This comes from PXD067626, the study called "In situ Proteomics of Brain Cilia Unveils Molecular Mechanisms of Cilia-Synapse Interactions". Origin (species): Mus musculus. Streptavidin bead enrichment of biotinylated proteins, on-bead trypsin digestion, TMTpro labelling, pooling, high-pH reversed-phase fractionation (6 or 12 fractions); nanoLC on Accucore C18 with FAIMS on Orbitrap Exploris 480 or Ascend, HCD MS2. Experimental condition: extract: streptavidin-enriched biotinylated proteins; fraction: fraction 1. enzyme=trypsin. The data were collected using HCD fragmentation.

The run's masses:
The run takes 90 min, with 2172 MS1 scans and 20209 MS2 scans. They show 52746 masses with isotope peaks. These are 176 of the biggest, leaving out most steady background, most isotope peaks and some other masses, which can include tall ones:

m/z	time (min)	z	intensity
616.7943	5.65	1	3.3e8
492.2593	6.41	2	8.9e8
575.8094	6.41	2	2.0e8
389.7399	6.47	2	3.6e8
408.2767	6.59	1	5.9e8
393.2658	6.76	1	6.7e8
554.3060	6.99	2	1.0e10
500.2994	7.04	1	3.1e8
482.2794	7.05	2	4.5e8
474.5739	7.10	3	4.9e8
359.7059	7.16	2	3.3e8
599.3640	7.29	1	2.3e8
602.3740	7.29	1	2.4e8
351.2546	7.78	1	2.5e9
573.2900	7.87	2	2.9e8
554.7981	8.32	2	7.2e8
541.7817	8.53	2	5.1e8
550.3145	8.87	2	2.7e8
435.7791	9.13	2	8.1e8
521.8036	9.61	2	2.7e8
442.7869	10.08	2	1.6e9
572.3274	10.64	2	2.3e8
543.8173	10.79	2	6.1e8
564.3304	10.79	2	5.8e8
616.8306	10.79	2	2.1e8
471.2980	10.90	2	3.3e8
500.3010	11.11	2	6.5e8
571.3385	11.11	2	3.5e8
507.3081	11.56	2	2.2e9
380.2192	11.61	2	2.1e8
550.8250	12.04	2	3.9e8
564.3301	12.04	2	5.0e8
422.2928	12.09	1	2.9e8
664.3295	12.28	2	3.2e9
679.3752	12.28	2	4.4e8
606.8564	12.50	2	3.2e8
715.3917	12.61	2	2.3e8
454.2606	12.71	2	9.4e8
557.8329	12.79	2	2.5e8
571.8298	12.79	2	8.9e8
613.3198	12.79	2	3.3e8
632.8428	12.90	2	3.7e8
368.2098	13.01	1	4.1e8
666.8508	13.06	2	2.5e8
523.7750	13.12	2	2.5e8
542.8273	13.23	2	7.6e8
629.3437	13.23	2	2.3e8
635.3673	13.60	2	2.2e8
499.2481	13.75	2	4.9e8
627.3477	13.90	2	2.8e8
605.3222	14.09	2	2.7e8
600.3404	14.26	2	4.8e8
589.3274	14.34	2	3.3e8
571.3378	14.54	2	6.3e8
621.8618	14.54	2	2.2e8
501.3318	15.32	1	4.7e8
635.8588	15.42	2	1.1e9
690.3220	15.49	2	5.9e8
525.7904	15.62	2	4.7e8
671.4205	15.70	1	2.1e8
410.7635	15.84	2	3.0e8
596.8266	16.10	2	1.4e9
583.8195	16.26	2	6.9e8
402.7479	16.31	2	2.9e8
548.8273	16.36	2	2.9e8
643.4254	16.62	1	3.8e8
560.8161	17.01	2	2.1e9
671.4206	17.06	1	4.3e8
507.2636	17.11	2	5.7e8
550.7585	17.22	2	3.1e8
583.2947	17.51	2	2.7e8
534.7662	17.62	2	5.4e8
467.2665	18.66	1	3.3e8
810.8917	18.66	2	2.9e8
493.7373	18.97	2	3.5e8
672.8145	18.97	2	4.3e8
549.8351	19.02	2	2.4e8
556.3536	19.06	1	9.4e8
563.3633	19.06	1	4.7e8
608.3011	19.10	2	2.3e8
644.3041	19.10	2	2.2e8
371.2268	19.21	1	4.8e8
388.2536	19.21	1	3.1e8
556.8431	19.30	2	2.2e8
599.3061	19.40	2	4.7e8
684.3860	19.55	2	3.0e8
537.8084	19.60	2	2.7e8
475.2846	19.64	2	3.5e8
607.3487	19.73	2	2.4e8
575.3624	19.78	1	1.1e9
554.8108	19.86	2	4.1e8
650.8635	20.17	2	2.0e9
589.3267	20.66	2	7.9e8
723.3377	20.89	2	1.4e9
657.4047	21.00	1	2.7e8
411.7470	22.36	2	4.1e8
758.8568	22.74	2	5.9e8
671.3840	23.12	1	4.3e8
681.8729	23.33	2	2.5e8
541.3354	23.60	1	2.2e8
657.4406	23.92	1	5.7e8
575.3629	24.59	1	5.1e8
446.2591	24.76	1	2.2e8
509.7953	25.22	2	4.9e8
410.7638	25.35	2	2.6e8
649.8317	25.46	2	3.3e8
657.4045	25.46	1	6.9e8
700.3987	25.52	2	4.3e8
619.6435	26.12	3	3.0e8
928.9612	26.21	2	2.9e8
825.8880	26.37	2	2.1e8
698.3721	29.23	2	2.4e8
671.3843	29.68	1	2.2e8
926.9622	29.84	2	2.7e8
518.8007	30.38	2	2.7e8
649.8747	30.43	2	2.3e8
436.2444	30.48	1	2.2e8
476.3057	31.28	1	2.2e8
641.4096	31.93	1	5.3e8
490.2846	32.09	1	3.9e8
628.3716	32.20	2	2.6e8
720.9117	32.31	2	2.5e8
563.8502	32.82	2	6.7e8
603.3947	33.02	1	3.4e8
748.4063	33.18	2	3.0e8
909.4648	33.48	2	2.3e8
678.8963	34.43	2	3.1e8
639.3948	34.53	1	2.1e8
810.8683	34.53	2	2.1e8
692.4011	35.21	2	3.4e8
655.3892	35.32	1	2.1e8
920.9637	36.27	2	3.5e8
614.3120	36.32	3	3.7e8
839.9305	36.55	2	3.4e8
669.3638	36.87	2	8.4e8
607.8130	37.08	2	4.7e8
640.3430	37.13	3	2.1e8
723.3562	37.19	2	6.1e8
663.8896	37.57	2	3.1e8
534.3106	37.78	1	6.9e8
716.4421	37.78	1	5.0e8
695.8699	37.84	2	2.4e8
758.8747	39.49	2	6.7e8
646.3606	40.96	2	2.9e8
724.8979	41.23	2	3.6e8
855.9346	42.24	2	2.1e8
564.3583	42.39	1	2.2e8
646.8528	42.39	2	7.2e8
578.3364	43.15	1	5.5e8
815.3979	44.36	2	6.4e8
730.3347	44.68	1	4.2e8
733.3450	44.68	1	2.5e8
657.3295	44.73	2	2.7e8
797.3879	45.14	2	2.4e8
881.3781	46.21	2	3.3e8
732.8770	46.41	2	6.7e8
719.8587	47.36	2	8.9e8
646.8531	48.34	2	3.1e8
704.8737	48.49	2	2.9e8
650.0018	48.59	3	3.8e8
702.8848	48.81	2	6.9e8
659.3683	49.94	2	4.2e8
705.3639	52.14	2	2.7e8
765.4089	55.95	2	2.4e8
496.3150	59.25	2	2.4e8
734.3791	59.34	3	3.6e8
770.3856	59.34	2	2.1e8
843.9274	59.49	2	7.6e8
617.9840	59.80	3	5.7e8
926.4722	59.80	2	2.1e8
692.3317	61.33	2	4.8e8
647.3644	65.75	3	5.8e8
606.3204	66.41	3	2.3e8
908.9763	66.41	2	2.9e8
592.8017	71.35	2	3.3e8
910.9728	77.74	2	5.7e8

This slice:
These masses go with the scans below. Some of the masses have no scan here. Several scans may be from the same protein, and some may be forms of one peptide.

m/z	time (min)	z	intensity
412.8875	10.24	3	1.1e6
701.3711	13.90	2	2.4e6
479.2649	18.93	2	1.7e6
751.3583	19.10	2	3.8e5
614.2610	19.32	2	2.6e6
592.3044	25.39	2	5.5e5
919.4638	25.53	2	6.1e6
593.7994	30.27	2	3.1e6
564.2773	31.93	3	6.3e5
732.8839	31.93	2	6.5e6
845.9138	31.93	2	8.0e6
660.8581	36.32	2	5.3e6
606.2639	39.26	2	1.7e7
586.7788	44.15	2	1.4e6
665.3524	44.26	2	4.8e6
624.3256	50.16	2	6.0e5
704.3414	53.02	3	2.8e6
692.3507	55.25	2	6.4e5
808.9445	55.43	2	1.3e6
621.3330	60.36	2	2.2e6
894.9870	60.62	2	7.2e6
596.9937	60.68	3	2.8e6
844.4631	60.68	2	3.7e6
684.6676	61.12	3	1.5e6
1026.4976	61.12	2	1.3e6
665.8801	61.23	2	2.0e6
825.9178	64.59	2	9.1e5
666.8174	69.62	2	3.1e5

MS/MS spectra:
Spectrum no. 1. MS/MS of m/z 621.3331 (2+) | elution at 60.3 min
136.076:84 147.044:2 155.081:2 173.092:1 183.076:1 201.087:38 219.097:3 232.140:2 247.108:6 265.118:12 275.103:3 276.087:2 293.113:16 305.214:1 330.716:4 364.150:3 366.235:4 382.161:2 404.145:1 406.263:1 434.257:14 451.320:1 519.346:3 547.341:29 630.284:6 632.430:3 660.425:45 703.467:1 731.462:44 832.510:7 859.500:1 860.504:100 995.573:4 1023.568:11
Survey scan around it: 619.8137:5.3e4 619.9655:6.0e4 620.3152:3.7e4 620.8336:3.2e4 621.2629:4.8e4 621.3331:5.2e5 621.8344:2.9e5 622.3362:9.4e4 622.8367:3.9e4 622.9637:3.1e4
Ion assignments: y2 = 219.10; y3 = 382.16; b1 = 434.26; b2 = 547.34; b3 = 660.43; b4 = 731.46; b5 = 860.50; b6 = 1023.57; y2-H2O = 201.09; y3-H2O = 364.15; a1 = 406.26; a2 = 519.35; a3 = 632.43; a4 = 703.47; a5 = 832.51; a6 = 995.57; int EY-CO = 265.12; int EY-H2O = 275.10; int EY = 293.11; Imm-Y = 136.08; tag ion = 305.21
Leading candidate: [TMTpro]-EIIAEYEA
Posterior probability: 0.99
Protein: SLIT-ROBO Rho GTPase-activating protein 3 (Srgap3, Q812A2)

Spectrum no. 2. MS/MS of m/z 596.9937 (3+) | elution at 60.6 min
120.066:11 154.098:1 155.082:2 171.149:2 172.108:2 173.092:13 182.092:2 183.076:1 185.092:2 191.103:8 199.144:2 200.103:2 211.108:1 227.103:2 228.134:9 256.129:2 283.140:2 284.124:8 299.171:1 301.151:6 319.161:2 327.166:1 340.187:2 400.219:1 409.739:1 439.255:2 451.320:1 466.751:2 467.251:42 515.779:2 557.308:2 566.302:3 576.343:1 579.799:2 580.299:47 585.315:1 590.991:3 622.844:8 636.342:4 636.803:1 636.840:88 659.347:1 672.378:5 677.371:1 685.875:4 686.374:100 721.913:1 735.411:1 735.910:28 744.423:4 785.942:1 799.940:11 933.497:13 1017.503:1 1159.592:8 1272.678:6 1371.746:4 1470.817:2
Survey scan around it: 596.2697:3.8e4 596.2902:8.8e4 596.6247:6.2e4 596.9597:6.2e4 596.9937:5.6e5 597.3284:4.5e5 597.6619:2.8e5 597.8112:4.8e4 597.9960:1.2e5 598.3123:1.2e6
Ion assignments: y1 = 120.07; y2 = 191.10; y3 = 319.16; b2 = 576.34; b4++ = 409.74; b5 = 933.50; b5++ = 467.25; b6++ = 515.78; b7 = 1159.59; b7++ = 580.30; b8 = 1272.68; b8++ = 636.84; b9 = 1371.75; b9++ = 686.37; b10 = 1470.82; b10++ = 735.91; b11++ = 799.94; y2-H2O = 173.09; y3-H2O = 301.15; y4-H2O = 400.22; b9-H2O++ = 677.37; precursor-H2O+++ = 590.99; int VV-CO = 171.15; int QA-CO = 172.11; int VV = 199.14; int QA = 200.10; int PE = 227.10; int VQ = 228.13; int VQA = 299.17; int PEI = 340.19; int PEIV = 439.26
Leading candidate: [TMTpro]-RDIEDPEIVVQAT
Posterior probability: 0.99
Protein: Pyridoxal kinase (Pdxk, Q8K183)

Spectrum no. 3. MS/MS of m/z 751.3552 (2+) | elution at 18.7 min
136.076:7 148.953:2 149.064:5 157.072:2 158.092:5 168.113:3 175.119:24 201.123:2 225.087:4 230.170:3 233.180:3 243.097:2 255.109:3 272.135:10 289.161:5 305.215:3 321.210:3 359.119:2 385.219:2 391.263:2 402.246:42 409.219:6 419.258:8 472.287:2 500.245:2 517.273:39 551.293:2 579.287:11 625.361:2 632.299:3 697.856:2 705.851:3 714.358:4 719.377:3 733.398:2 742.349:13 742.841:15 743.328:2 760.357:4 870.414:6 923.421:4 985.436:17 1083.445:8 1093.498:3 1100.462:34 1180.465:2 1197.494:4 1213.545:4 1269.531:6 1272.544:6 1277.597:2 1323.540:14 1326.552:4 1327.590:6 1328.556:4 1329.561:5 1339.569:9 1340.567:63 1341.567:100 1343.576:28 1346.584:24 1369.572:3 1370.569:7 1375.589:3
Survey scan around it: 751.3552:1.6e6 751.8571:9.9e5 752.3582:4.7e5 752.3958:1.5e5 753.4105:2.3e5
Ion assignments: y1 = 175.12; y2 = 289.16; y3 = 402.25; y4 = 517.27; y5 = 632.30; y6 = 760.36; y7 = 923.42; y8 = 1083.45; b1 = 419.26; b2 = 579.29; b3 = 742.35; b4 = 870.41; b5 = 985.44; b6 = 1100.46; b7 = 1213.55; b8 = 1327.59; y1-NH3 = 158.09; y2-NH3 = 272.14; y3-NH3 = 385.22; y4-NH3 = 500.25; y6-NH3 = 743.33; a1 = 391.26; a2 = 551.29; a3 = 714.36; precursor-NH3++ = 742.84; int QDD = 359.12; Imm-Y = 136.08; tag ion = 305.22
Leading candidate: [TMTpro]-NC[Carbamidomethyl]YQDDINR
Posterior probability: 0.99
Protein: Ubiquitin carboxyl-terminal hydrolase 8 (Usp8, Q80U87)

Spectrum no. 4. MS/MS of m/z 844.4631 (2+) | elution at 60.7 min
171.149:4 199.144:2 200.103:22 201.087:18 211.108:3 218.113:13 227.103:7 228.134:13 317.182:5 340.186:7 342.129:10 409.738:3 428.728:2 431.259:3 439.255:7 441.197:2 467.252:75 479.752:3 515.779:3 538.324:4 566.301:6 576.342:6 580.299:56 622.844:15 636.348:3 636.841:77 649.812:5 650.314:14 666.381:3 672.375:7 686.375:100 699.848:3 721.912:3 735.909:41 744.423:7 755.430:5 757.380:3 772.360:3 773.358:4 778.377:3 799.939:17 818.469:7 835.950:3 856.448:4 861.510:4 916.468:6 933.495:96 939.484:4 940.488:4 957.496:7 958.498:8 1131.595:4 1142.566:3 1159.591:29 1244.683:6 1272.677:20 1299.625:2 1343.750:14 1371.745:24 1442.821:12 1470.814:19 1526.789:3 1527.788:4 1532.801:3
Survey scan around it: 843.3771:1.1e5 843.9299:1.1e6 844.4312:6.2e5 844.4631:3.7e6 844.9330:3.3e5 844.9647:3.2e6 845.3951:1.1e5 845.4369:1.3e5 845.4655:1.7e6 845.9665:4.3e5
Against scan 2, the neutral mass is about 101.05 Da lighter. Shared peaks include scan 2's b7++, b8, b8++, b9, b9++, b10, b10++ and b11++. Shifted by that mass: scan 2's y3 to 218.11 (y2 here).
Ion assignments: y2 = 218.11; y3 = 317.18; y7 = 755.43; b2 = 576.34; b4 = 818.47; b5 = 933.50; b6++ = 515.78; b7 = 1159.59; b7++ = 580.30; b8 = 1272.68; b8++ = 636.84; b9 = 1371.75; b9++ = 686.38; b10 = 1470.81; b10++ = 735.91; b11++ = 799.94; y2-H2O = 200.10; y2-NH3 = 201.09; b5-NH3 = 916.47; b7-NH3 = 1142.57; a7 = 1131.60; a8 = 1244.68; a9 = 1343.75; a10 = 1442.82; precursor-NH3++ = 835.95; int VV-CO = 171.15; int VV = 199.14; int PE = 227.10; int VQ = 228.13; int PEI = 340.19; int EDP = 342.13; int PEIV = 439.26; int PEIVV = 538.32; int PEIVVQ = 666.38
Leading candidate: [TMTpro]-RDIEDPEIVVQA
Posterior probability: 0.99
Protein: Pyridoxal kinase (Pdxk, Q8K183)

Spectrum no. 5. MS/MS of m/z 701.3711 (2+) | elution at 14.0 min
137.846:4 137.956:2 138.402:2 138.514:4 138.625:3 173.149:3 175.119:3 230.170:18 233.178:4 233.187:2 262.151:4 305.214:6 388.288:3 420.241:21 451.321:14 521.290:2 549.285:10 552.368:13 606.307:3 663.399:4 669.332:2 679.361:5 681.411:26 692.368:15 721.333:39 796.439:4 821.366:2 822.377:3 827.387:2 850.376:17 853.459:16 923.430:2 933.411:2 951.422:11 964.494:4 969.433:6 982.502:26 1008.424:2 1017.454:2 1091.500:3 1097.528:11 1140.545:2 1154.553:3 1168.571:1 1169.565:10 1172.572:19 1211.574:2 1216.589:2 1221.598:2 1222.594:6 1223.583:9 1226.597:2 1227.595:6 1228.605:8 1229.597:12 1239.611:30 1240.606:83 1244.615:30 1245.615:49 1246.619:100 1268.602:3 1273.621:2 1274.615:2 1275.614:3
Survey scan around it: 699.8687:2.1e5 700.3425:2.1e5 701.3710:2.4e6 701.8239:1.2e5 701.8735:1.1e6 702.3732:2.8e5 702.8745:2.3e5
Ion assignments: y1 = 451.32; y2 = 552.37; y3 = 681.41; y4 = 796.44; y5 = 853.46; y6 = 982.50; b1 = 420.24; b2 = 549.29; b3 = 606.31; b4 = 721.33; b5 = 850.38; b6 = 951.42; y3-H2O = 663.40; y6-H2O = 964.49; b6-H2O = 933.41; a2 = 521.29; a5 = 822.38; a6 = 923.43; precursor-H2O++ = 692.37; tag ion = 305.21
Leading candidate: [TMTpro]-DEGDETK[TMTpro]
Posterior probability: 0.99
Protein: Sushi domain containing 5 (Susd5, G3UW60)

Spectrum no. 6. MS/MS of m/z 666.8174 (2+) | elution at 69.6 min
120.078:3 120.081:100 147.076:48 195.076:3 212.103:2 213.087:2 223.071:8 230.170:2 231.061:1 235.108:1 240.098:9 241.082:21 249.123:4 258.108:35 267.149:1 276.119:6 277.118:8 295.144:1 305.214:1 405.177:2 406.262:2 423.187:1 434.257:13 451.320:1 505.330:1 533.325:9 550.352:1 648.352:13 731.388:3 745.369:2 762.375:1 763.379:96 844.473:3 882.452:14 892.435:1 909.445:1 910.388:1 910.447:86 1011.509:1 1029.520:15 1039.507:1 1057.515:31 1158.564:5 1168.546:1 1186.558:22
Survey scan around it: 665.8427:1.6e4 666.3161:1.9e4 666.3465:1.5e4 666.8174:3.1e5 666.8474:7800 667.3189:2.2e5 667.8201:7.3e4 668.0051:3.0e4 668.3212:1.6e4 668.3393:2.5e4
Ion assignments: y1 = 147.08; y2 = 276.12; y3 = 423.19; b1 = 434.26; b2 = 533.33; b3 = 648.35; b4 = 763.38; b5 = 910.45; b6 = 1057.52; b7 = 1186.56; y2-H2O = 258.11; y3-H2O = 405.18; b4-H2O = 745.37; b5-H2O = 892.44; b6-H2O = 1039.51; b7-H2O = 1168.55; a1 = 406.26; a2 = 505.33; a5 = 882.45; a6 = 1029.52; a7 = 1158.56; int DD = 231.06; int FE-CO = 249.12; int FF-CO = 267.15; int FE = 277.12; int FF = 295.14; Imm-F = 120.08; tag ion = 305.21
Leading candidate: [TMTpro]-EVDDFFEQ
Posterior probability: 0.99
Protein: Sorting nexin-5 (Snx5, Q9D8U8)

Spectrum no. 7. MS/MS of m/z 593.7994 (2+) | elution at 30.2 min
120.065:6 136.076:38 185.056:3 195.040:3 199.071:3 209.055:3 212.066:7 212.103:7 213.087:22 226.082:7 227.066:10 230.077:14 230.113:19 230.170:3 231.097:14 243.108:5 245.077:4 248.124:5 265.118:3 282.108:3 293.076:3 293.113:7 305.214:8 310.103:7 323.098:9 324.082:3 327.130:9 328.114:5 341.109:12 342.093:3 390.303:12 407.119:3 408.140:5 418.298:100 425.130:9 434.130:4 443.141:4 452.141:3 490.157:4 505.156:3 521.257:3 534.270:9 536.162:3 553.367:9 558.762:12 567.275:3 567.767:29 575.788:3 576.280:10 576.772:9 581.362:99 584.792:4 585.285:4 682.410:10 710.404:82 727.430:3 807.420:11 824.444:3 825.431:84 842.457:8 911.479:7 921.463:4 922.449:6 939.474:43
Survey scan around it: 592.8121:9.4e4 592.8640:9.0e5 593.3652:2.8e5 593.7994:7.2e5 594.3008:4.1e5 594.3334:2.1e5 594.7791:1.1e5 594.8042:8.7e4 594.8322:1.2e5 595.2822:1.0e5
Ion assignments: y1 = 120.07; y2 = 248.12; b1 = 418.30; b2 = 581.36; b3 = 710.40; b4 = 825.43; b5 = 939.47; y2-H2O = 230.11; y2-NH3 = 231.10; b4-H2O = 807.42; b5-H2O = 921.46; b5-NH3 = 922.45; a1 = 390.30; a2 = 553.37; a3 = 682.41; a5 = 911.48; precursor-H2O++ = 584.79; precursor-NH3++ = 585.29; int ED-H2O = 227.07; int DN = 230.08; int NQ = 243.11; int ED = 245.08; int YE-CO = 265.12; int YE = 293.11; int YED = 408.14; Imm-Y = 136.08; tag ion = 305.21
Leading candidate: [TMTpro]-LYEDNQT
Posterior probability: 0.99
Protein: Guanine nucleotide-binding protein G(z) subunit alpha (Gnaz, O70443)

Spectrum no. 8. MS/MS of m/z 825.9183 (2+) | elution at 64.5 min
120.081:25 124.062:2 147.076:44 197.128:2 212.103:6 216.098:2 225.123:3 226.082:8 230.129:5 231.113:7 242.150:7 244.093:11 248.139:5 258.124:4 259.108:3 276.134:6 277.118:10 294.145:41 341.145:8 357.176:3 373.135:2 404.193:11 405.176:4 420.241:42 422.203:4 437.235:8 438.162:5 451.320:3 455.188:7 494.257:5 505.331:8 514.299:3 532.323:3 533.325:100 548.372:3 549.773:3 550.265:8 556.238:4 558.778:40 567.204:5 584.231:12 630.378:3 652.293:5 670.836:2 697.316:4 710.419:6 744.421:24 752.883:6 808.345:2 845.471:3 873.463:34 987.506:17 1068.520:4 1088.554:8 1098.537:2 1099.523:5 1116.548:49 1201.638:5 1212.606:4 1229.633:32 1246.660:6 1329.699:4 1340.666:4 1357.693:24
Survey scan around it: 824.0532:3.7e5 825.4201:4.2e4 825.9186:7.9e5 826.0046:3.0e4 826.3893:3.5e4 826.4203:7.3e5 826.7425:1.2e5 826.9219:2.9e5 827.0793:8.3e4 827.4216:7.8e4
Ion assignments: y1 = 147.08; y2 = 294.15; y3 = 422.20; b1 = 420.24; b2 = 533.33; b3 = 630.38; b4 = 744.42; b5 = 873.46; b6 = 987.51; b7 = 1116.55; b8 = 1229.63; b9 = 1357.69; y2-H2O = 276.13; y2-NH3 = 277.12; y3-H2O = 404.19; y3-NH3 = 405.18; b7-H2O = 1098.54; b7-NH3 = 1099.52; b8-NH3 = 1212.61; b9-NH3 = 1340.67; a2 = 505.33; a5 = 845.47; a7 = 1088.55; a8 = 1201.64; a9 = 1329.70; int PN = 212.10; int NE-CO = 216.10; int NE-H2O = 226.08; int LQ = 242.15; int NE = 244.09; int PNE = 341.15; int NEL = 357.18; int ENE = 373.14; int PNEN = 455.19; int PNENE = 584.23; int PNENEL = 697.32; Imm-F = 120.08
Leading candidate: [TMTpro]-DIPNENELQFQ
Posterior probability: 0.99
Protein: AP-2 complex subunit beta (Ap2b1, Q9DBG3)

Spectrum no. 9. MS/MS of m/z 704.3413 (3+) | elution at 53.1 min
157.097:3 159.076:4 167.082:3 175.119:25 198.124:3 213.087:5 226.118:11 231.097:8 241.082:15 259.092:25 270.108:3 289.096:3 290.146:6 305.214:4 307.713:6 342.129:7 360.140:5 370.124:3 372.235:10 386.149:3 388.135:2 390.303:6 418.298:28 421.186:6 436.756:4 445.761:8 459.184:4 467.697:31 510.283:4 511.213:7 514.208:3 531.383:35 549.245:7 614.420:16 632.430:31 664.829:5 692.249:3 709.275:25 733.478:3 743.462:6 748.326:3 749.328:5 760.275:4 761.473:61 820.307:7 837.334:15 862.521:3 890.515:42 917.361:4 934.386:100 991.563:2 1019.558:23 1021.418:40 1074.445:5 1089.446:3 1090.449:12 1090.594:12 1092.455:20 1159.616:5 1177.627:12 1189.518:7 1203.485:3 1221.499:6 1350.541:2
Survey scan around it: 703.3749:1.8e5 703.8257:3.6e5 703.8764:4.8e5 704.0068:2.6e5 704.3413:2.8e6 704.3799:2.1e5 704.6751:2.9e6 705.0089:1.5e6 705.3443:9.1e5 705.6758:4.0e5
Ion assignments: y1 = 175.12; y2 = 290.15; y3 = 421.19; y4 = 549.25; y5 = 709.28; y6 = 837.33; y7 = 934.39; y7++ = 467.70; y8 = 1021.42; y8++ = 511.21; y9 = 1092.46; y10 = 1221.50; y11 = 1350.54; b1 = 418.30; b2 = 531.38; b3 = 632.43; b4 = 761.47; b5 = 890.52; b6 = 1019.56; b7 = 1090.59; b8 = 1177.63; y5-NH3 = 692.25; y6-NH3 = 820.31; y7-NH3 = 917.36; y7-NH3++ = 459.18; y9-H2O = 1074.45; y10-H2O = 1203.49; b3-H2O = 614.42; b4-H2O = 743.46; b8-H2O = 1159.62; a1 = 390.30; a4 = 733.48; a5 = 862.52; a6 = 991.56; int AS = 159.08; int PQ-CO = 198.12; int TE-H2O = 213.09; int PQ = 226.12; int TE = 231.10; int EE-H2O = 241.08; int EE = 259.09; int QC[Carbamidomethyl] = 289.10; int TEE-H2O = 342.13; int TEE = 360.14; int EEE-H2O = 370.12; int PQC[Carbamidomethyl] = 386.15; int EEE = 388.14; int PQC[Carbamidomethyl]Q = 514.21; int PQC[Carbamidomethyl]QMD = 760.28; tag ion = 305.21
Leading candidate: [TMTpro]-ILTEEEASPQC[Carbamidomethyl]QMDR
Posterior probability: 0.99
Protein: NCK-interacting protein with SH3 domain (Nckipsd, Q9ESJ4)

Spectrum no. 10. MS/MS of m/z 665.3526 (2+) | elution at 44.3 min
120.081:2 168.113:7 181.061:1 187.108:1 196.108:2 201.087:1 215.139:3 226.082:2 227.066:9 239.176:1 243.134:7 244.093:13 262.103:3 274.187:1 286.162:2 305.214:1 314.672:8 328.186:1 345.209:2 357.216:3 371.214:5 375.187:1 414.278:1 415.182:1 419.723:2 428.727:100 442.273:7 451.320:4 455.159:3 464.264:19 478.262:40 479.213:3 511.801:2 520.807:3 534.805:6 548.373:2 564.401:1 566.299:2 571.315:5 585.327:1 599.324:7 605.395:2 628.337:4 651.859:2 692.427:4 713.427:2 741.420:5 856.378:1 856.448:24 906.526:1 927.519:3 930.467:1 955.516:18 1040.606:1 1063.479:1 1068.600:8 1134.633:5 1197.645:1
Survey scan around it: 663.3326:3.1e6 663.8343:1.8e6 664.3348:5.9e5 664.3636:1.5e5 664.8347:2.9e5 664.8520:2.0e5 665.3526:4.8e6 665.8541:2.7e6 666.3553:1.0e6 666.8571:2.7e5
Ion assignments: y2 = 262.10; y3 = 375.19; b1 = 442.27; b2 = 571.32; b3 = 628.34; b4 = 741.42; b4++ = 371.21; b5 = 856.45; b5++ = 428.73; b6 = 955.52; b6++ = 478.26; b7 = 1068.60; b7++ = 534.81; b8 = 1197.65; b8++ = 599.32; y2-H2O = 244.09; b5-H2O++ = 419.72; a1 = 414.28; a4 = 713.43; a6 = 927.52; a7 = 1040.61; int IE-CO = 215.14; int IE = 243.13; int LDV = 328.19; int EGLD = 415.18; tag ion = 305.21
Leading candidate: [TMTpro]-HEGLDVIEN
Posterior probability: 0.99
Protein: SLIT-ROBO Rho GTPase-activating protein 3 (Srgap3, Q812A2)

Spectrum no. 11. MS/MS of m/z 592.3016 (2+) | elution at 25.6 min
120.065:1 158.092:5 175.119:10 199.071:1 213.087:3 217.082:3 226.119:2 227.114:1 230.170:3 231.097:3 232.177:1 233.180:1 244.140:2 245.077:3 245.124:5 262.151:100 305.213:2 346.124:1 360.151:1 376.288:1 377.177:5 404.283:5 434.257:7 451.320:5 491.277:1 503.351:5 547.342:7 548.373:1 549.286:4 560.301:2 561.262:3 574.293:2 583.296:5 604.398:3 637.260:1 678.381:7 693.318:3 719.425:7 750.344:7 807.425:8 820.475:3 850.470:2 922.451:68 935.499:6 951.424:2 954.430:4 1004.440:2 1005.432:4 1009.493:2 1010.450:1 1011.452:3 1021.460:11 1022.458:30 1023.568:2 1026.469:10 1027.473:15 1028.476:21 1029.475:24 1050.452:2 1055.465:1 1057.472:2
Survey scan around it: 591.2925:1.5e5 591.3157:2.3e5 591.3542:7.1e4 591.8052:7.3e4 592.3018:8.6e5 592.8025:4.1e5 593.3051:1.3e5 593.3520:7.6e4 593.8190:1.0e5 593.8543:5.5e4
Ion assignments: y1 = 175.12; y2 = 262.15; y3 = 377.18; y5 = 637.26; y6 = 750.34; b1 = 434.26; b2 = 547.34; b3 = 678.38; b4 = 807.43; b5 = 922.45; y1-NH3 = 158.09; y2-H2O = 244.14; y2-NH3 = 245.12; y3-NH3 = 360.15; precursor-H2O++ = 583.30; int ED-CO = 217.08; int ED = 245.08; tag ion = 305.21
Leading candidate: [TMTpro]-ELMEDSR
Posterior probability: 0.99
Protein: Sushi domain containing 5 (Susd5, G3UW60)

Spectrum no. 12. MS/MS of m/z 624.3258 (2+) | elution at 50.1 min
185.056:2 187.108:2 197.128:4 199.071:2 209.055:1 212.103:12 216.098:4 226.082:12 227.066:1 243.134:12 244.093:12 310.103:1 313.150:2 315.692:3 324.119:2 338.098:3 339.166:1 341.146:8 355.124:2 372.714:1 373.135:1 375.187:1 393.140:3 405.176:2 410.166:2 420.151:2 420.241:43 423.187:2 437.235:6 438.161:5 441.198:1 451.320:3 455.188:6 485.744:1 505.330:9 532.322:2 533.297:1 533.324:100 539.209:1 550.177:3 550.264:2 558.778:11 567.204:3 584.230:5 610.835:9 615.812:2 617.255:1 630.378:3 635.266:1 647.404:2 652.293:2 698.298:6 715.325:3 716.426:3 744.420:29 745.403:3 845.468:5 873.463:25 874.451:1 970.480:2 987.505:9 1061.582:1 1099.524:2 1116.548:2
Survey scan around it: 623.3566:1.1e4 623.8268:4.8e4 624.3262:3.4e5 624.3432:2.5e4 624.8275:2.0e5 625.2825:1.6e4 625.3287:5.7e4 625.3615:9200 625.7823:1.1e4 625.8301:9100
Compared with scan 8, this peptide measures about 403.19 Da lighter. The peaks in common include that scan's b1, b2, b3, b4, b5, b6 and b7.
Ion assignments: y3 = 375.19; y6 = 715.33; b1 = 420.24; b2 = 533.32; b3 = 630.38; b4 = 744.42; b5 = 873.46; b6 = 987.51; b7 = 1116.55; y2-H2O = 243.13; y6-NH3 = 698.30; b6-NH3 = 970.48; b7-NH3 = 1099.52; a2 = 505.33; a4 = 716.43; a5 = 845.47; precursor-NH3++ = 615.81; int PN = 212.10; int NE-CO = 216.10; int NE-H2O = 226.08; int NE = 244.09; int PNE = 341.15; int ENE-H2O = 355.12; int ENE = 373.14; int PNEN = 455.19; int PNENE = 584.23
Leading candidate: [TMTpro]-DIPNENEL
Posterior probability: 0.99
Protein: AP-2 complex subunit beta (Ap2b1, Q9DBG3)

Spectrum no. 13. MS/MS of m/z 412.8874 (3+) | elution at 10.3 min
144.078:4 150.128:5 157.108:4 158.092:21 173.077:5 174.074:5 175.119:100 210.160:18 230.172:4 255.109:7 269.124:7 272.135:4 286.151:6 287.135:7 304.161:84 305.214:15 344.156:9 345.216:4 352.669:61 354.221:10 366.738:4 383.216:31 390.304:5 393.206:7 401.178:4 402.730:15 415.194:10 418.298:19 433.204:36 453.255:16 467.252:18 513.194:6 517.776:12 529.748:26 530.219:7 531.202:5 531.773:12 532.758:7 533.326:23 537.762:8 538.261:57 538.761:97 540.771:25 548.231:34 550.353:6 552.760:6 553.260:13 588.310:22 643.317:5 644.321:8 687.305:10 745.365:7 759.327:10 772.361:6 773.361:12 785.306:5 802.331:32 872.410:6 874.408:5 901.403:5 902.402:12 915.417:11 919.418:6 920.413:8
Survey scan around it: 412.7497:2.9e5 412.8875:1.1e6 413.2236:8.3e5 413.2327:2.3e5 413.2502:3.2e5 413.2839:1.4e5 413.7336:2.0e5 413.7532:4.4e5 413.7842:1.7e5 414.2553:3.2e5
Ion assignments: y1 = 175.12; y2 = 304.16; y3 = 433.20; y4 = 548.23; y5++ = 352.67; b1 = 418.30; b2 = 533.33; b3++ = 345.22; b4++ = 402.73; b5++ = 467.25; b6++ = 531.77; y1-H2O = 157.11; y1-NH3 = 158.09; y2-H2O = 286.15; y2-NH3 = 287.14; y3-H2O = 415.19; y4-H2O = 530.22; y4-NH3 = 531.20; y5-NH3 = 687.31; y5-NH3++ = 344.16; y6-NH3 = 802.33; y6-H2O++ = 401.18; a1 = 390.30; int DR = 272.14; tag ion = 305.21
Leading candidate: [TMTpro]-LDRDEER
Posterior probability: 0.99
Protein: Ubiquitin carboxyl-terminal hydrolase 8 (Usp8, Q80U87)

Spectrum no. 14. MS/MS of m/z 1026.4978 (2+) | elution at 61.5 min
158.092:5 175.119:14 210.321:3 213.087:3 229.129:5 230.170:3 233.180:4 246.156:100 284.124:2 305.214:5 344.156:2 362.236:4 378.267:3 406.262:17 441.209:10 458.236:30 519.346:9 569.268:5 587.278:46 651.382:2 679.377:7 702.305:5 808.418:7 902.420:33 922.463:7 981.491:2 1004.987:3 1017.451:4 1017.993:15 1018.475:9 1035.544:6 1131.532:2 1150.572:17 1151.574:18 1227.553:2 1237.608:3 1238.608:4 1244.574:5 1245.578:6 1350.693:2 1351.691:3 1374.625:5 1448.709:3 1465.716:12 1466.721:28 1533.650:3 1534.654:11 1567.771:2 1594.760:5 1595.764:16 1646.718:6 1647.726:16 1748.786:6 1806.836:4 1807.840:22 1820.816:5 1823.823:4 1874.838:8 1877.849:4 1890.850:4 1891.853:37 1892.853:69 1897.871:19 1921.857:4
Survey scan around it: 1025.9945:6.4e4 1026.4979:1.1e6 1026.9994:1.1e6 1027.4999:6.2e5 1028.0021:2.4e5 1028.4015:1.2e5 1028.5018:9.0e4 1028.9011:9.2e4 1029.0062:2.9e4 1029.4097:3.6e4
Ion assignments: y1 = 175.12; y2 = 246.16; y4 = 458.24; y5 = 587.28; y6 = 702.31; y8 = 902.42; y9 = 1017.45; y11 = 1244.57; y13 = 1533.65; y14 = 1646.72; b1 = 406.26; b2 = 519.35; b3 = 679.38; b4 = 808.42; b5 = 922.46; b6 = 1035.54; b7 = 1150.57; b8 = 1237.61; b9 = 1350.69; b10 = 1465.72; b11 = 1594.76; b13 = 1806.84; y1-NH3 = 158.09; y2-NH3 = 229.13; y3-NH3 = 344.16; y4-NH3 = 441.21; y5-H2O = 569.27; y11-NH3 = 1227.55; a1 = 378.27; a3 = 651.38; precursor-NH3++ = 1017.99; int PD = 213.09; int PDA = 284.12; tag ion = 305.21; b7 iso1 = 1151.57; y11 iso1 = 1245.58; b9 iso1 = 1351.69
Leading candidate: [TMTpro]-TLC[Carbamidomethyl]ENLDSLDEPDAR
Posterior probability: 0.99
Protein: AP-2 complex subunit beta (Ap2b1, Q9DBG3)

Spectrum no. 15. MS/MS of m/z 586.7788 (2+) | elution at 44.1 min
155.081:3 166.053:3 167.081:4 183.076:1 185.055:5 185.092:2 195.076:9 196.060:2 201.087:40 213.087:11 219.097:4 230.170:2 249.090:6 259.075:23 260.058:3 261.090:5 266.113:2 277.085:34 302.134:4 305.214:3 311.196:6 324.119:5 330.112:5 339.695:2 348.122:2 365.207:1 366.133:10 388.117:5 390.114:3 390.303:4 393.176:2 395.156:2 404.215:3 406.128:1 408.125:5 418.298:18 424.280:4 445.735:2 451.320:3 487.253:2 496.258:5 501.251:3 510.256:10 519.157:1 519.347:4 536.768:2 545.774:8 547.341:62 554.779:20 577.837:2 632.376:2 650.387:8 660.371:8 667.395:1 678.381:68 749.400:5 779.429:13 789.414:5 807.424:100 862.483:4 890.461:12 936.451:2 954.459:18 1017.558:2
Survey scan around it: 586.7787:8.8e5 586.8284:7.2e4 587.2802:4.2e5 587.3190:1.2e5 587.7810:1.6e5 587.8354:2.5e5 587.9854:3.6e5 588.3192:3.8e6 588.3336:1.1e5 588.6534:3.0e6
Ion assignments: y2 = 219.10; y3 = 366.13; b1 = 418.30; b2 = 547.34; b3 = 678.38; b4 = 807.42; b5 = 954.46; y2-H2O = 201.09; y3-CH4SO = 302.13; y3-H2O = 348.12; b3-H2O = 660.37; b4-H2O = 789.41; b5-CH4SO = 890.46; b5-H2O = 936.45; a1 = 390.30; a2 = 519.35; a3 = 650.39; a4 = 779.43; precursor-CH4SO++ = 554.78; int EM[Oxidation]-CO = 249.09; int EM[Oxidation]-H2O = 259.08; int EM = 261.09; int EM[Oxidation] = 277.09; int EM[Oxidation]E-H2O = 388.12; int MEM[Oxidation]-H2O = 390.11; int EM[Oxidation]E = 406.13; int MEM[Oxidation] = 408.13; tag ion = 305.21
Leading candidate: [TMTpro]-LEMEM[Oxidation]EA
Posterior probability: 0.98
Protein: Non-POU domain-containing octamer-binding protein (Nono, Q99K48)

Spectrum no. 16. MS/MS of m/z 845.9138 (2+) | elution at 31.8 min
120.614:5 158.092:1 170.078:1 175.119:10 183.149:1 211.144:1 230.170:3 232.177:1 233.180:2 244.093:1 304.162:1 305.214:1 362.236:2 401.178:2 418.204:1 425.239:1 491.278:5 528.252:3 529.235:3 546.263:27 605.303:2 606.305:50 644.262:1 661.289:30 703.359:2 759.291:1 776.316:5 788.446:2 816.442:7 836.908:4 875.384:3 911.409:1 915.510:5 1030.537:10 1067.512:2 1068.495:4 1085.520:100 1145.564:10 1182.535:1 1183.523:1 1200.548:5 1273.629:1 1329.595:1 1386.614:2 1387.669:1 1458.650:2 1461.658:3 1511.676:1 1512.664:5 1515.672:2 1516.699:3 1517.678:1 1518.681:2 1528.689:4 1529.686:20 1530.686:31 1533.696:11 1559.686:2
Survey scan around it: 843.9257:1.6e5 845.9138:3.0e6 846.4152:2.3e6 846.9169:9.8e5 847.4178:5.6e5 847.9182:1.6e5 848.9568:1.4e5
Ion assignments: y1 = 175.12; y2 = 304.16; y3 = 418.20; y4 = 546.26; y5 = 661.29; y6 = 776.32; y7 = 875.38; y9 = 1085.52; y10 = 1200.55; y11 = 1329.60; b1 = 362.24; b2 = 491.28; b3 = 606.31; b4 = 703.36; b5 = 816.44; b6 = 915.51; b7 = 1030.54; b8 = 1145.56; b9 = 1273.63; b10 = 1387.67; b11 = 1516.70; y1-NH3 = 158.09; y3-NH3 = 401.18; y4-H2O = 528.25; y4-NH3 = 529.24; y5-NH3 = 644.26; y6-NH3 = 759.29; y9-H2O = 1067.51; y9-NH3 = 1068.50; y10-H2O = 1182.54; y10-NH3 = 1183.52; a5 = 788.45; precursor-H2O++ = 836.91; int PL-CO = 183.15; int PL = 211.14; int DQ = 244.09; int DPLV = 425.24; tag ion = 305.21
Leading candidate: [TMTpro]-GEDPLVDDQNER
Posterior probability: 0.99
Protein: SLIT-ROBO Rho GTPase-activating protein 3 (Srgap3, Q812A2)

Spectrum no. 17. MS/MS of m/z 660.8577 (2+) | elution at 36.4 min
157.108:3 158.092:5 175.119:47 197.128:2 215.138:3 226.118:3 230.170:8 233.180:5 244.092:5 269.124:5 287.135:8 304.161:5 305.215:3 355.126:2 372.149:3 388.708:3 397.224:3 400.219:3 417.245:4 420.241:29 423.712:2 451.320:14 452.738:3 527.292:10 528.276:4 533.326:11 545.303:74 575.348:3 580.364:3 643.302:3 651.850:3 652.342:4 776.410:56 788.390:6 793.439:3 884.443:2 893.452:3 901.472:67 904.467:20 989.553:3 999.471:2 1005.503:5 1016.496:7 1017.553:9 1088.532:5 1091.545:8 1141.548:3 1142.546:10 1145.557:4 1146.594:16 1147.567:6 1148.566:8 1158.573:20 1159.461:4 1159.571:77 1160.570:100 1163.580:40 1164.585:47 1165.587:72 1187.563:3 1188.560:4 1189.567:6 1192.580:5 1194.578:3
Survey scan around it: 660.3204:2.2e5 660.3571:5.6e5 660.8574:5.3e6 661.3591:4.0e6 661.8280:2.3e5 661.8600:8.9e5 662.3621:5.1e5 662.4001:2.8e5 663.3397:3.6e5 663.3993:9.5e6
Ion assignments: y1 = 175.12; y2 = 304.16; y3 = 417.25; y4 = 545.30; y6 = 788.39; y7 = 901.47; b1 = 420.24; b2 = 533.33; b4 = 776.41; b5 = 904.47; b6 = 1017.55; b7 = 1146.59; y1-H2O = 157.11; y1-NH3 = 158.09; y2-NH3 = 287.14; y3-NH3 = 400.22; y4-H2O = 527.29; y4-NH3 = 528.28; y5-NH3 = 643.30; y7-NH3 = 884.44; a6 = 989.55; precursor-H2O++ = 651.85; precursor-NH3++ = 652.34; int QD = 244.09; int QDQ = 372.15; tag ion = 305.22
Leading candidate: [TMTpro]-DIQDQLER
Posterior probability: 0.99
Protein: Cyclin-dependent kinase 14 (Cdk14, O35495)

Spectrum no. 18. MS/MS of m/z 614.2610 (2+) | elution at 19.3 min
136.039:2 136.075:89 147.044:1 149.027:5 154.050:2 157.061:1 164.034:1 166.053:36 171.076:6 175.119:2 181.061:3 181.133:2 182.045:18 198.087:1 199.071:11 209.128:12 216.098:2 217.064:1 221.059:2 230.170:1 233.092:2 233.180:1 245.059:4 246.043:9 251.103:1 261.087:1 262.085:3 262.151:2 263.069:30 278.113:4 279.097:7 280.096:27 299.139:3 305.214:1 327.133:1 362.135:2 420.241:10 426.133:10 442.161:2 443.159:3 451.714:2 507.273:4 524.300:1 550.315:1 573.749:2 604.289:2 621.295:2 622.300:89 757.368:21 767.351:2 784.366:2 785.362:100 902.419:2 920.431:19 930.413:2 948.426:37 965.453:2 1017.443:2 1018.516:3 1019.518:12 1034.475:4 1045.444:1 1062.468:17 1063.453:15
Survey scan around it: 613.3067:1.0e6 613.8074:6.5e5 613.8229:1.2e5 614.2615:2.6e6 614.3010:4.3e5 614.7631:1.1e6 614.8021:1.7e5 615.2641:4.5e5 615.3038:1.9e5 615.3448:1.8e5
Ion assignments: y1 = 166.05; y2 = 280.10; y3 = 443.16; b1 = 420.24; b2 = 507.27; b3 = 622.30; b4 = 785.36; b5 = 948.43; b6 = 1062.47; y2-CH4SO = 216.10; y2-H2O = 262.09; y2-NH3 = 263.07; y3-NH3 = 426.13; b3-H2O = 604.29; b4-H2O = 767.35; b5-H2O = 930.41; b6-NH3 = 1045.44; a4 = 757.37; a5 = 920.43; a6 = 1034.48; int DY-CO = 251.10; int YN = 278.11; int DY = 279.10; int YY-CO = 299.14; int YY = 327.13; int DYY = 442.16; Imm-Y = 136.08; tag ion = 305.21
Leading candidate: [TMTpro]-DSDYYNM[Oxidation]
Posterior probability: 0.99
Protein: AP-2 complex subunit beta (Ap2b1, Q9DBG3)

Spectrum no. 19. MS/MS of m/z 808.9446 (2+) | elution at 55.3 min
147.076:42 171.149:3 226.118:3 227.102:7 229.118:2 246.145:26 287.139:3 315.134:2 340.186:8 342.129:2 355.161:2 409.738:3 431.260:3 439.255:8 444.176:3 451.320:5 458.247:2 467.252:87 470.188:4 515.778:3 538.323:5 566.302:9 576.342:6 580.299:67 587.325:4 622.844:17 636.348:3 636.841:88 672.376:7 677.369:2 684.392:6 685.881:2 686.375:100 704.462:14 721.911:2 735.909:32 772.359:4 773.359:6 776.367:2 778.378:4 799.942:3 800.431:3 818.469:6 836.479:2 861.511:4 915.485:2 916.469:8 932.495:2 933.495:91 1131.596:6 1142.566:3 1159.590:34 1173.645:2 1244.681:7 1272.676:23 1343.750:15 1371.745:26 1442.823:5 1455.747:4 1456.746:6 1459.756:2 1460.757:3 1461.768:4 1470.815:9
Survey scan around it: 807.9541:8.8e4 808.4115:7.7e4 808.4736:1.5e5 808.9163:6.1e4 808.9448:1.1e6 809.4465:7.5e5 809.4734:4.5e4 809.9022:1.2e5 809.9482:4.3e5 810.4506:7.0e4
Compared with scan 4, this peptide measures about 71.04 Da lighter. Recurring here: that scan's b7, b7++, b8, b8++, b9, b9++, b10 and b10++. Shifted by that mass: scan 4's y2 to 147.08 (y1 here), y3 to 246.15 (y2 here), y7 to 684.39 (y6 here).
Ion assignments: y1 = 147.08; y2 = 246.15; y6 = 684.39; b2 = 576.34; b4 = 818.47; b5 = 933.50; b5++ = 467.25; b6++ = 515.78; b7 = 1159.59; b7++ = 580.30; b8 = 1272.68; b8++ = 636.84; b9 = 1371.75; b9++ = 686.38; b10 = 1470.82; b10++ = 735.91; y2-NH3 = 229.12; b5-H2O = 915.49; b5-NH3 = 916.47; b5-H2O++ = 458.25; b7-NH3 = 1142.57; b9-H2O++ = 677.37; a7 = 1131.60; a8 = 1244.68; a9 = 1343.75; a10 = 1442.82; precursor-H2O++ = 799.94; precursor-NH3++ = 800.43; int PE = 227.10; int PEI = 340.19; int EDP = 342.13; int PEIV = 439.26; int PEIVV = 538.32
Leading candidate: [TMTpro]-RDIEDPEIVVQ
Posterior probability: 0.99
Protein: Pyridoxal kinase (Pdxk, Q8K183)

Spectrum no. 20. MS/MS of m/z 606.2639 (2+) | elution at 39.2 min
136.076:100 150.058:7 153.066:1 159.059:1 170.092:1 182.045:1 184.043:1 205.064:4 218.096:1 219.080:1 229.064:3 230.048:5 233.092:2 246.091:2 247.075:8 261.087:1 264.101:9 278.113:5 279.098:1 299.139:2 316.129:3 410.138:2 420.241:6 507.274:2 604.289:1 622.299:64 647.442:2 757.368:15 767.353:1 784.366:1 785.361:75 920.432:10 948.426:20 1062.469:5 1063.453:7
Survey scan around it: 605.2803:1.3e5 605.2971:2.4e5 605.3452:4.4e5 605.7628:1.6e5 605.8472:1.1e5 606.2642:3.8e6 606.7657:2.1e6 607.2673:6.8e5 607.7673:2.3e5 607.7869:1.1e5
Against scan 18, the neutral mass is about 15.99 Da lighter. Shared peaks include scan 18's b1, b2, b3, b4, b5 and b6. Moved by the same mass: scan 18's y1 to 150.06, y2 to 264.10.
Ion assignments: y1 = 150.06; y2 = 264.10; b1 = 420.24; b2 = 507.27; b3 = 622.30; b4 = 785.36; b5 = 948.43; b6 = 1062.47; y2-H2O = 246.09; y2-NH3 = 247.08; y3-NH3 = 410.14; b3-H2O = 604.29; b4-H2O = 767.35; a4 = 757.37; a5 = 920.43; int YN = 278.11; int DY = 279.10; Imm-Y = 136.08
Leading candidate: [TMTpro]-DSDYYNM
Posterior probability: 0.99
Protein: AP-2 complex subunit beta (Ap2b1, Q9DBG3)

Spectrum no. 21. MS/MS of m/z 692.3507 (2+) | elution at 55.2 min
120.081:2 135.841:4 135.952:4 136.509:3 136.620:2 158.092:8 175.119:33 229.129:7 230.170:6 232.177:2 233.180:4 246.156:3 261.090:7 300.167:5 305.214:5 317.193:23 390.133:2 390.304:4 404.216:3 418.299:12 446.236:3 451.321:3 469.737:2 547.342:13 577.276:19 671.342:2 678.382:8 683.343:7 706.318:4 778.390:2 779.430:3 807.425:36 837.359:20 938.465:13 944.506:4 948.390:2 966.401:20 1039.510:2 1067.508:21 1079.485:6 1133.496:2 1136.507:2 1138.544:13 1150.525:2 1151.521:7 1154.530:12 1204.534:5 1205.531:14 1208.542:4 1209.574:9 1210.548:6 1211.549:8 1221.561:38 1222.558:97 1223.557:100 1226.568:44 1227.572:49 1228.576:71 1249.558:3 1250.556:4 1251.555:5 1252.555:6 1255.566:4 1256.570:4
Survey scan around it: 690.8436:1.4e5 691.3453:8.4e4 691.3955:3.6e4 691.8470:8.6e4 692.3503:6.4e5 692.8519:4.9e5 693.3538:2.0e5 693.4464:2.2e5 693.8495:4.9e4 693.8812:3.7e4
Relative to scan 15, the neutral mass is about 211.14 Da heavier. Recurring here: scan 15's b1, b2, b3 and b4. Shifted by that mass: scan 15's y3 to 577.28 (y5 here).
Ion assignments: y1 = 175.12; y2 = 246.16; y3 = 317.19; y4 = 446.24; y5 = 577.28; y6 = 706.32; y7 = 837.36; y8 = 966.40; b1 = 418.30; b2 = 547.34; b3 = 678.38; b4 = 807.43; b5 = 938.47; b6 = 1067.51; b7 = 1138.54; b8 = 1209.57; y1-NH3 = 158.09; y2-NH3 = 229.13; y3-NH3 = 300.17; y8-H2O = 948.39; a1 = 390.30; a4 = 779.43; a6 = 1039.51; precursor-H2O++ = 683.34; int EME = 390.13; tag ion = 305.21
Leading candidate: [TMTpro]-LEMEMEAAR
Posterior probability: 0.99
Protein: Non-POU domain-containing octamer-binding protein (Nono, Q99K48)

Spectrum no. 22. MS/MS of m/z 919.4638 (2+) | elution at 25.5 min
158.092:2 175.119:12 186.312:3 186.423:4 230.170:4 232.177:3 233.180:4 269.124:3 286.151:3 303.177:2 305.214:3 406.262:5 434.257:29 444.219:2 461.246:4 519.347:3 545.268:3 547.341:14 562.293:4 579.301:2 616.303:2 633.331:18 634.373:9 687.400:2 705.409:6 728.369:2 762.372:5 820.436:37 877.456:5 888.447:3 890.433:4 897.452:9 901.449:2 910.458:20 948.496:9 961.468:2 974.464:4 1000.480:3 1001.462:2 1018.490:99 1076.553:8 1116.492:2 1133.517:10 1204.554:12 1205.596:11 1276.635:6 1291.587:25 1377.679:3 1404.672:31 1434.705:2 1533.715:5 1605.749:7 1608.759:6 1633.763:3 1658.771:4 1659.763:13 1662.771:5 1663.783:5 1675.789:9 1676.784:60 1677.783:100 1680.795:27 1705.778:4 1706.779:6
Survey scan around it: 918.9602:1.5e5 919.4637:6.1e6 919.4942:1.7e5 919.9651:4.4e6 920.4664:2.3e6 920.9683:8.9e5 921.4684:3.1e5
Ion assignments: y1 = 175.12; y2 = 303.18; y4 = 461.25; y5 = 562.29; y6 = 633.33; y7 = 762.37; y8 = 890.43; y9 = 961.47; y10 = 1018.49; y11 = 1133.52; y12 = 1204.55; y13 = 1291.59; y14 = 1404.67; b1 = 434.26; b2 = 547.34; b3 = 634.37; b4 = 705.41; b5 = 820.44; b6 = 877.46; b7 = 948.50; b8 = 1076.55; b9 = 1205.60; b10 = 1276.64; b11 = 1377.68; b12 = 1434.71; y1-NH3 = 158.09; y2-NH3 = 286.15; y4-NH3 = 444.22; y5-NH3 = 545.27; y6-NH3 = 616.30; y10-H2O = 1000.48; y10-NH3 = 1001.46; y11-NH3 = 1116.49; b4-H2O = 687.40; a1 = 406.26; a2 = 519.35; precursor-H2O++ = 910.46; tag ion = 305.21
Leading candidate: [TMTpro]-ELSADGAQEATGTQR
Posterior probability: 0.99
Protein: Ubiquitin carboxyl-terminal hydrolase 8 (Usp8, Q80U87)

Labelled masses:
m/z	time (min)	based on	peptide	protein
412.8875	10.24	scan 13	[TMTpro]-LDRDEER	Usp8
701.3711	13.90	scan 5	[TMTpro]-DEGDETK[TMTpro]	Susd5
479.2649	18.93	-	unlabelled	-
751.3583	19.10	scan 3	[TMTpro]-NC[Carbamidomethyl]YQDDINR	Usp8
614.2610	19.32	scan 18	[TMTpro]-DSDYYNM[Oxidation]	Ap2b1
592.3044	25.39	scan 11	[TMTpro]-ELMEDSR	Susd5
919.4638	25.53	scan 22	[TMTpro]-ELSADGAQEATGTQR	Usp8
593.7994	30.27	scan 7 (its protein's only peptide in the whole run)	[TMTpro]-LYEDNQT	Gnaz (rests on one peptide)
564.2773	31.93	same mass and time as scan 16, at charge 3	[TMTpro]-GEDPLVDDQNER	Srgap3
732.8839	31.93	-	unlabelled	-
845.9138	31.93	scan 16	[TMTpro]-GEDPLVDDQNER	Srgap3
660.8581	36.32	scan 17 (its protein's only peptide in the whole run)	[TMTpro]-DIQDQLER	Cdk14 (rests on one peptide)
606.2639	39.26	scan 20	[TMTpro]-DSDYYNM	Ap2b1
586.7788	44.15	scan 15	[TMTpro]-LEMEM[Oxidation]EA	Nono
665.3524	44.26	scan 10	[TMTpro]-HEGLDVIEN	Srgap3
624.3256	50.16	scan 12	[TMTpro]-DIPNENEL	Ap2b1
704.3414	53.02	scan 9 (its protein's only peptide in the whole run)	[TMTpro]-ILTEEEASPQC[Carbamidomethyl]QMDR	Nckipsd (rests on one peptide)
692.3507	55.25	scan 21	[TMTpro]-LEMEMEAAR	Nono
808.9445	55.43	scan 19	[TMTpro]-RDIEDPEIVVQ	Pdxk
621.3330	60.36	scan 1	[TMTpro]-EIIAEYEA	Srgap3
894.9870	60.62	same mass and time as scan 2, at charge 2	[TMTpro]-RDIEDPEIVVQAT	Pdxk
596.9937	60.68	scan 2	[TMTpro]-RDIEDPEIVVQAT	Pdxk
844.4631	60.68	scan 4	[TMTpro]-RDIEDPEIVVQA	Pdxk
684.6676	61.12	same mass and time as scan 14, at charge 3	[TMTpro]-TLC[Carbamidomethyl]ENLDSLDEPDAR	Ap2b1
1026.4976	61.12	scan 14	[TMTpro]-TLC[Carbamidomethyl]ENLDSLDEPDAR	Ap2b1
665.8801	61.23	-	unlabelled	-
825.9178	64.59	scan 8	[TMTpro]-DIPNENELQFQ	Ap2b1
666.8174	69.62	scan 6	[TMTpro]-EVDDFFEQ	Snx5

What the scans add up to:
- Scans 1, 10 and 16: 3 peptides of SLIT-ROBO Rho GTPase-activating protein 3 (Srgap3, Q812A2). These scans cover residues 12-19, 296-304 and 560-571 of its 1099 residues.
- Scans 2, 4 and 19: 3 peptides of Pyridoxal kinase (Pdxk, Q8K183). These scans cover residues 298-310 of its 312 residues.
- Scans 3, 13 and 22: 3 peptides of Ubiquitin carboxyl-terminal hydrolase 8 (Usp8, Q80U87). These scans cover residues 52-58, 533-547 and 770-778 of its 1080 residues.
- Scans 5 and 11: 2 peptides of Sushi domain containing 5 (Susd5, G3UW60). These scans cover residues 218-224 and 305-311 of its 619 residues.
- Scans 8, 12, 14, 18 and 20: 4 peptides of AP-2 complex subunit beta (Ap2b1, Q9DBG3). These scans cover residues 273-279, 431-445 and 843-853 of its 937 residues.
- Scans 15 and 21: 2 peptides of Non-POU domain-containing octamer-binding protein (Nono, Q99K48). These scans cover residues 298-306 of its 473 residues.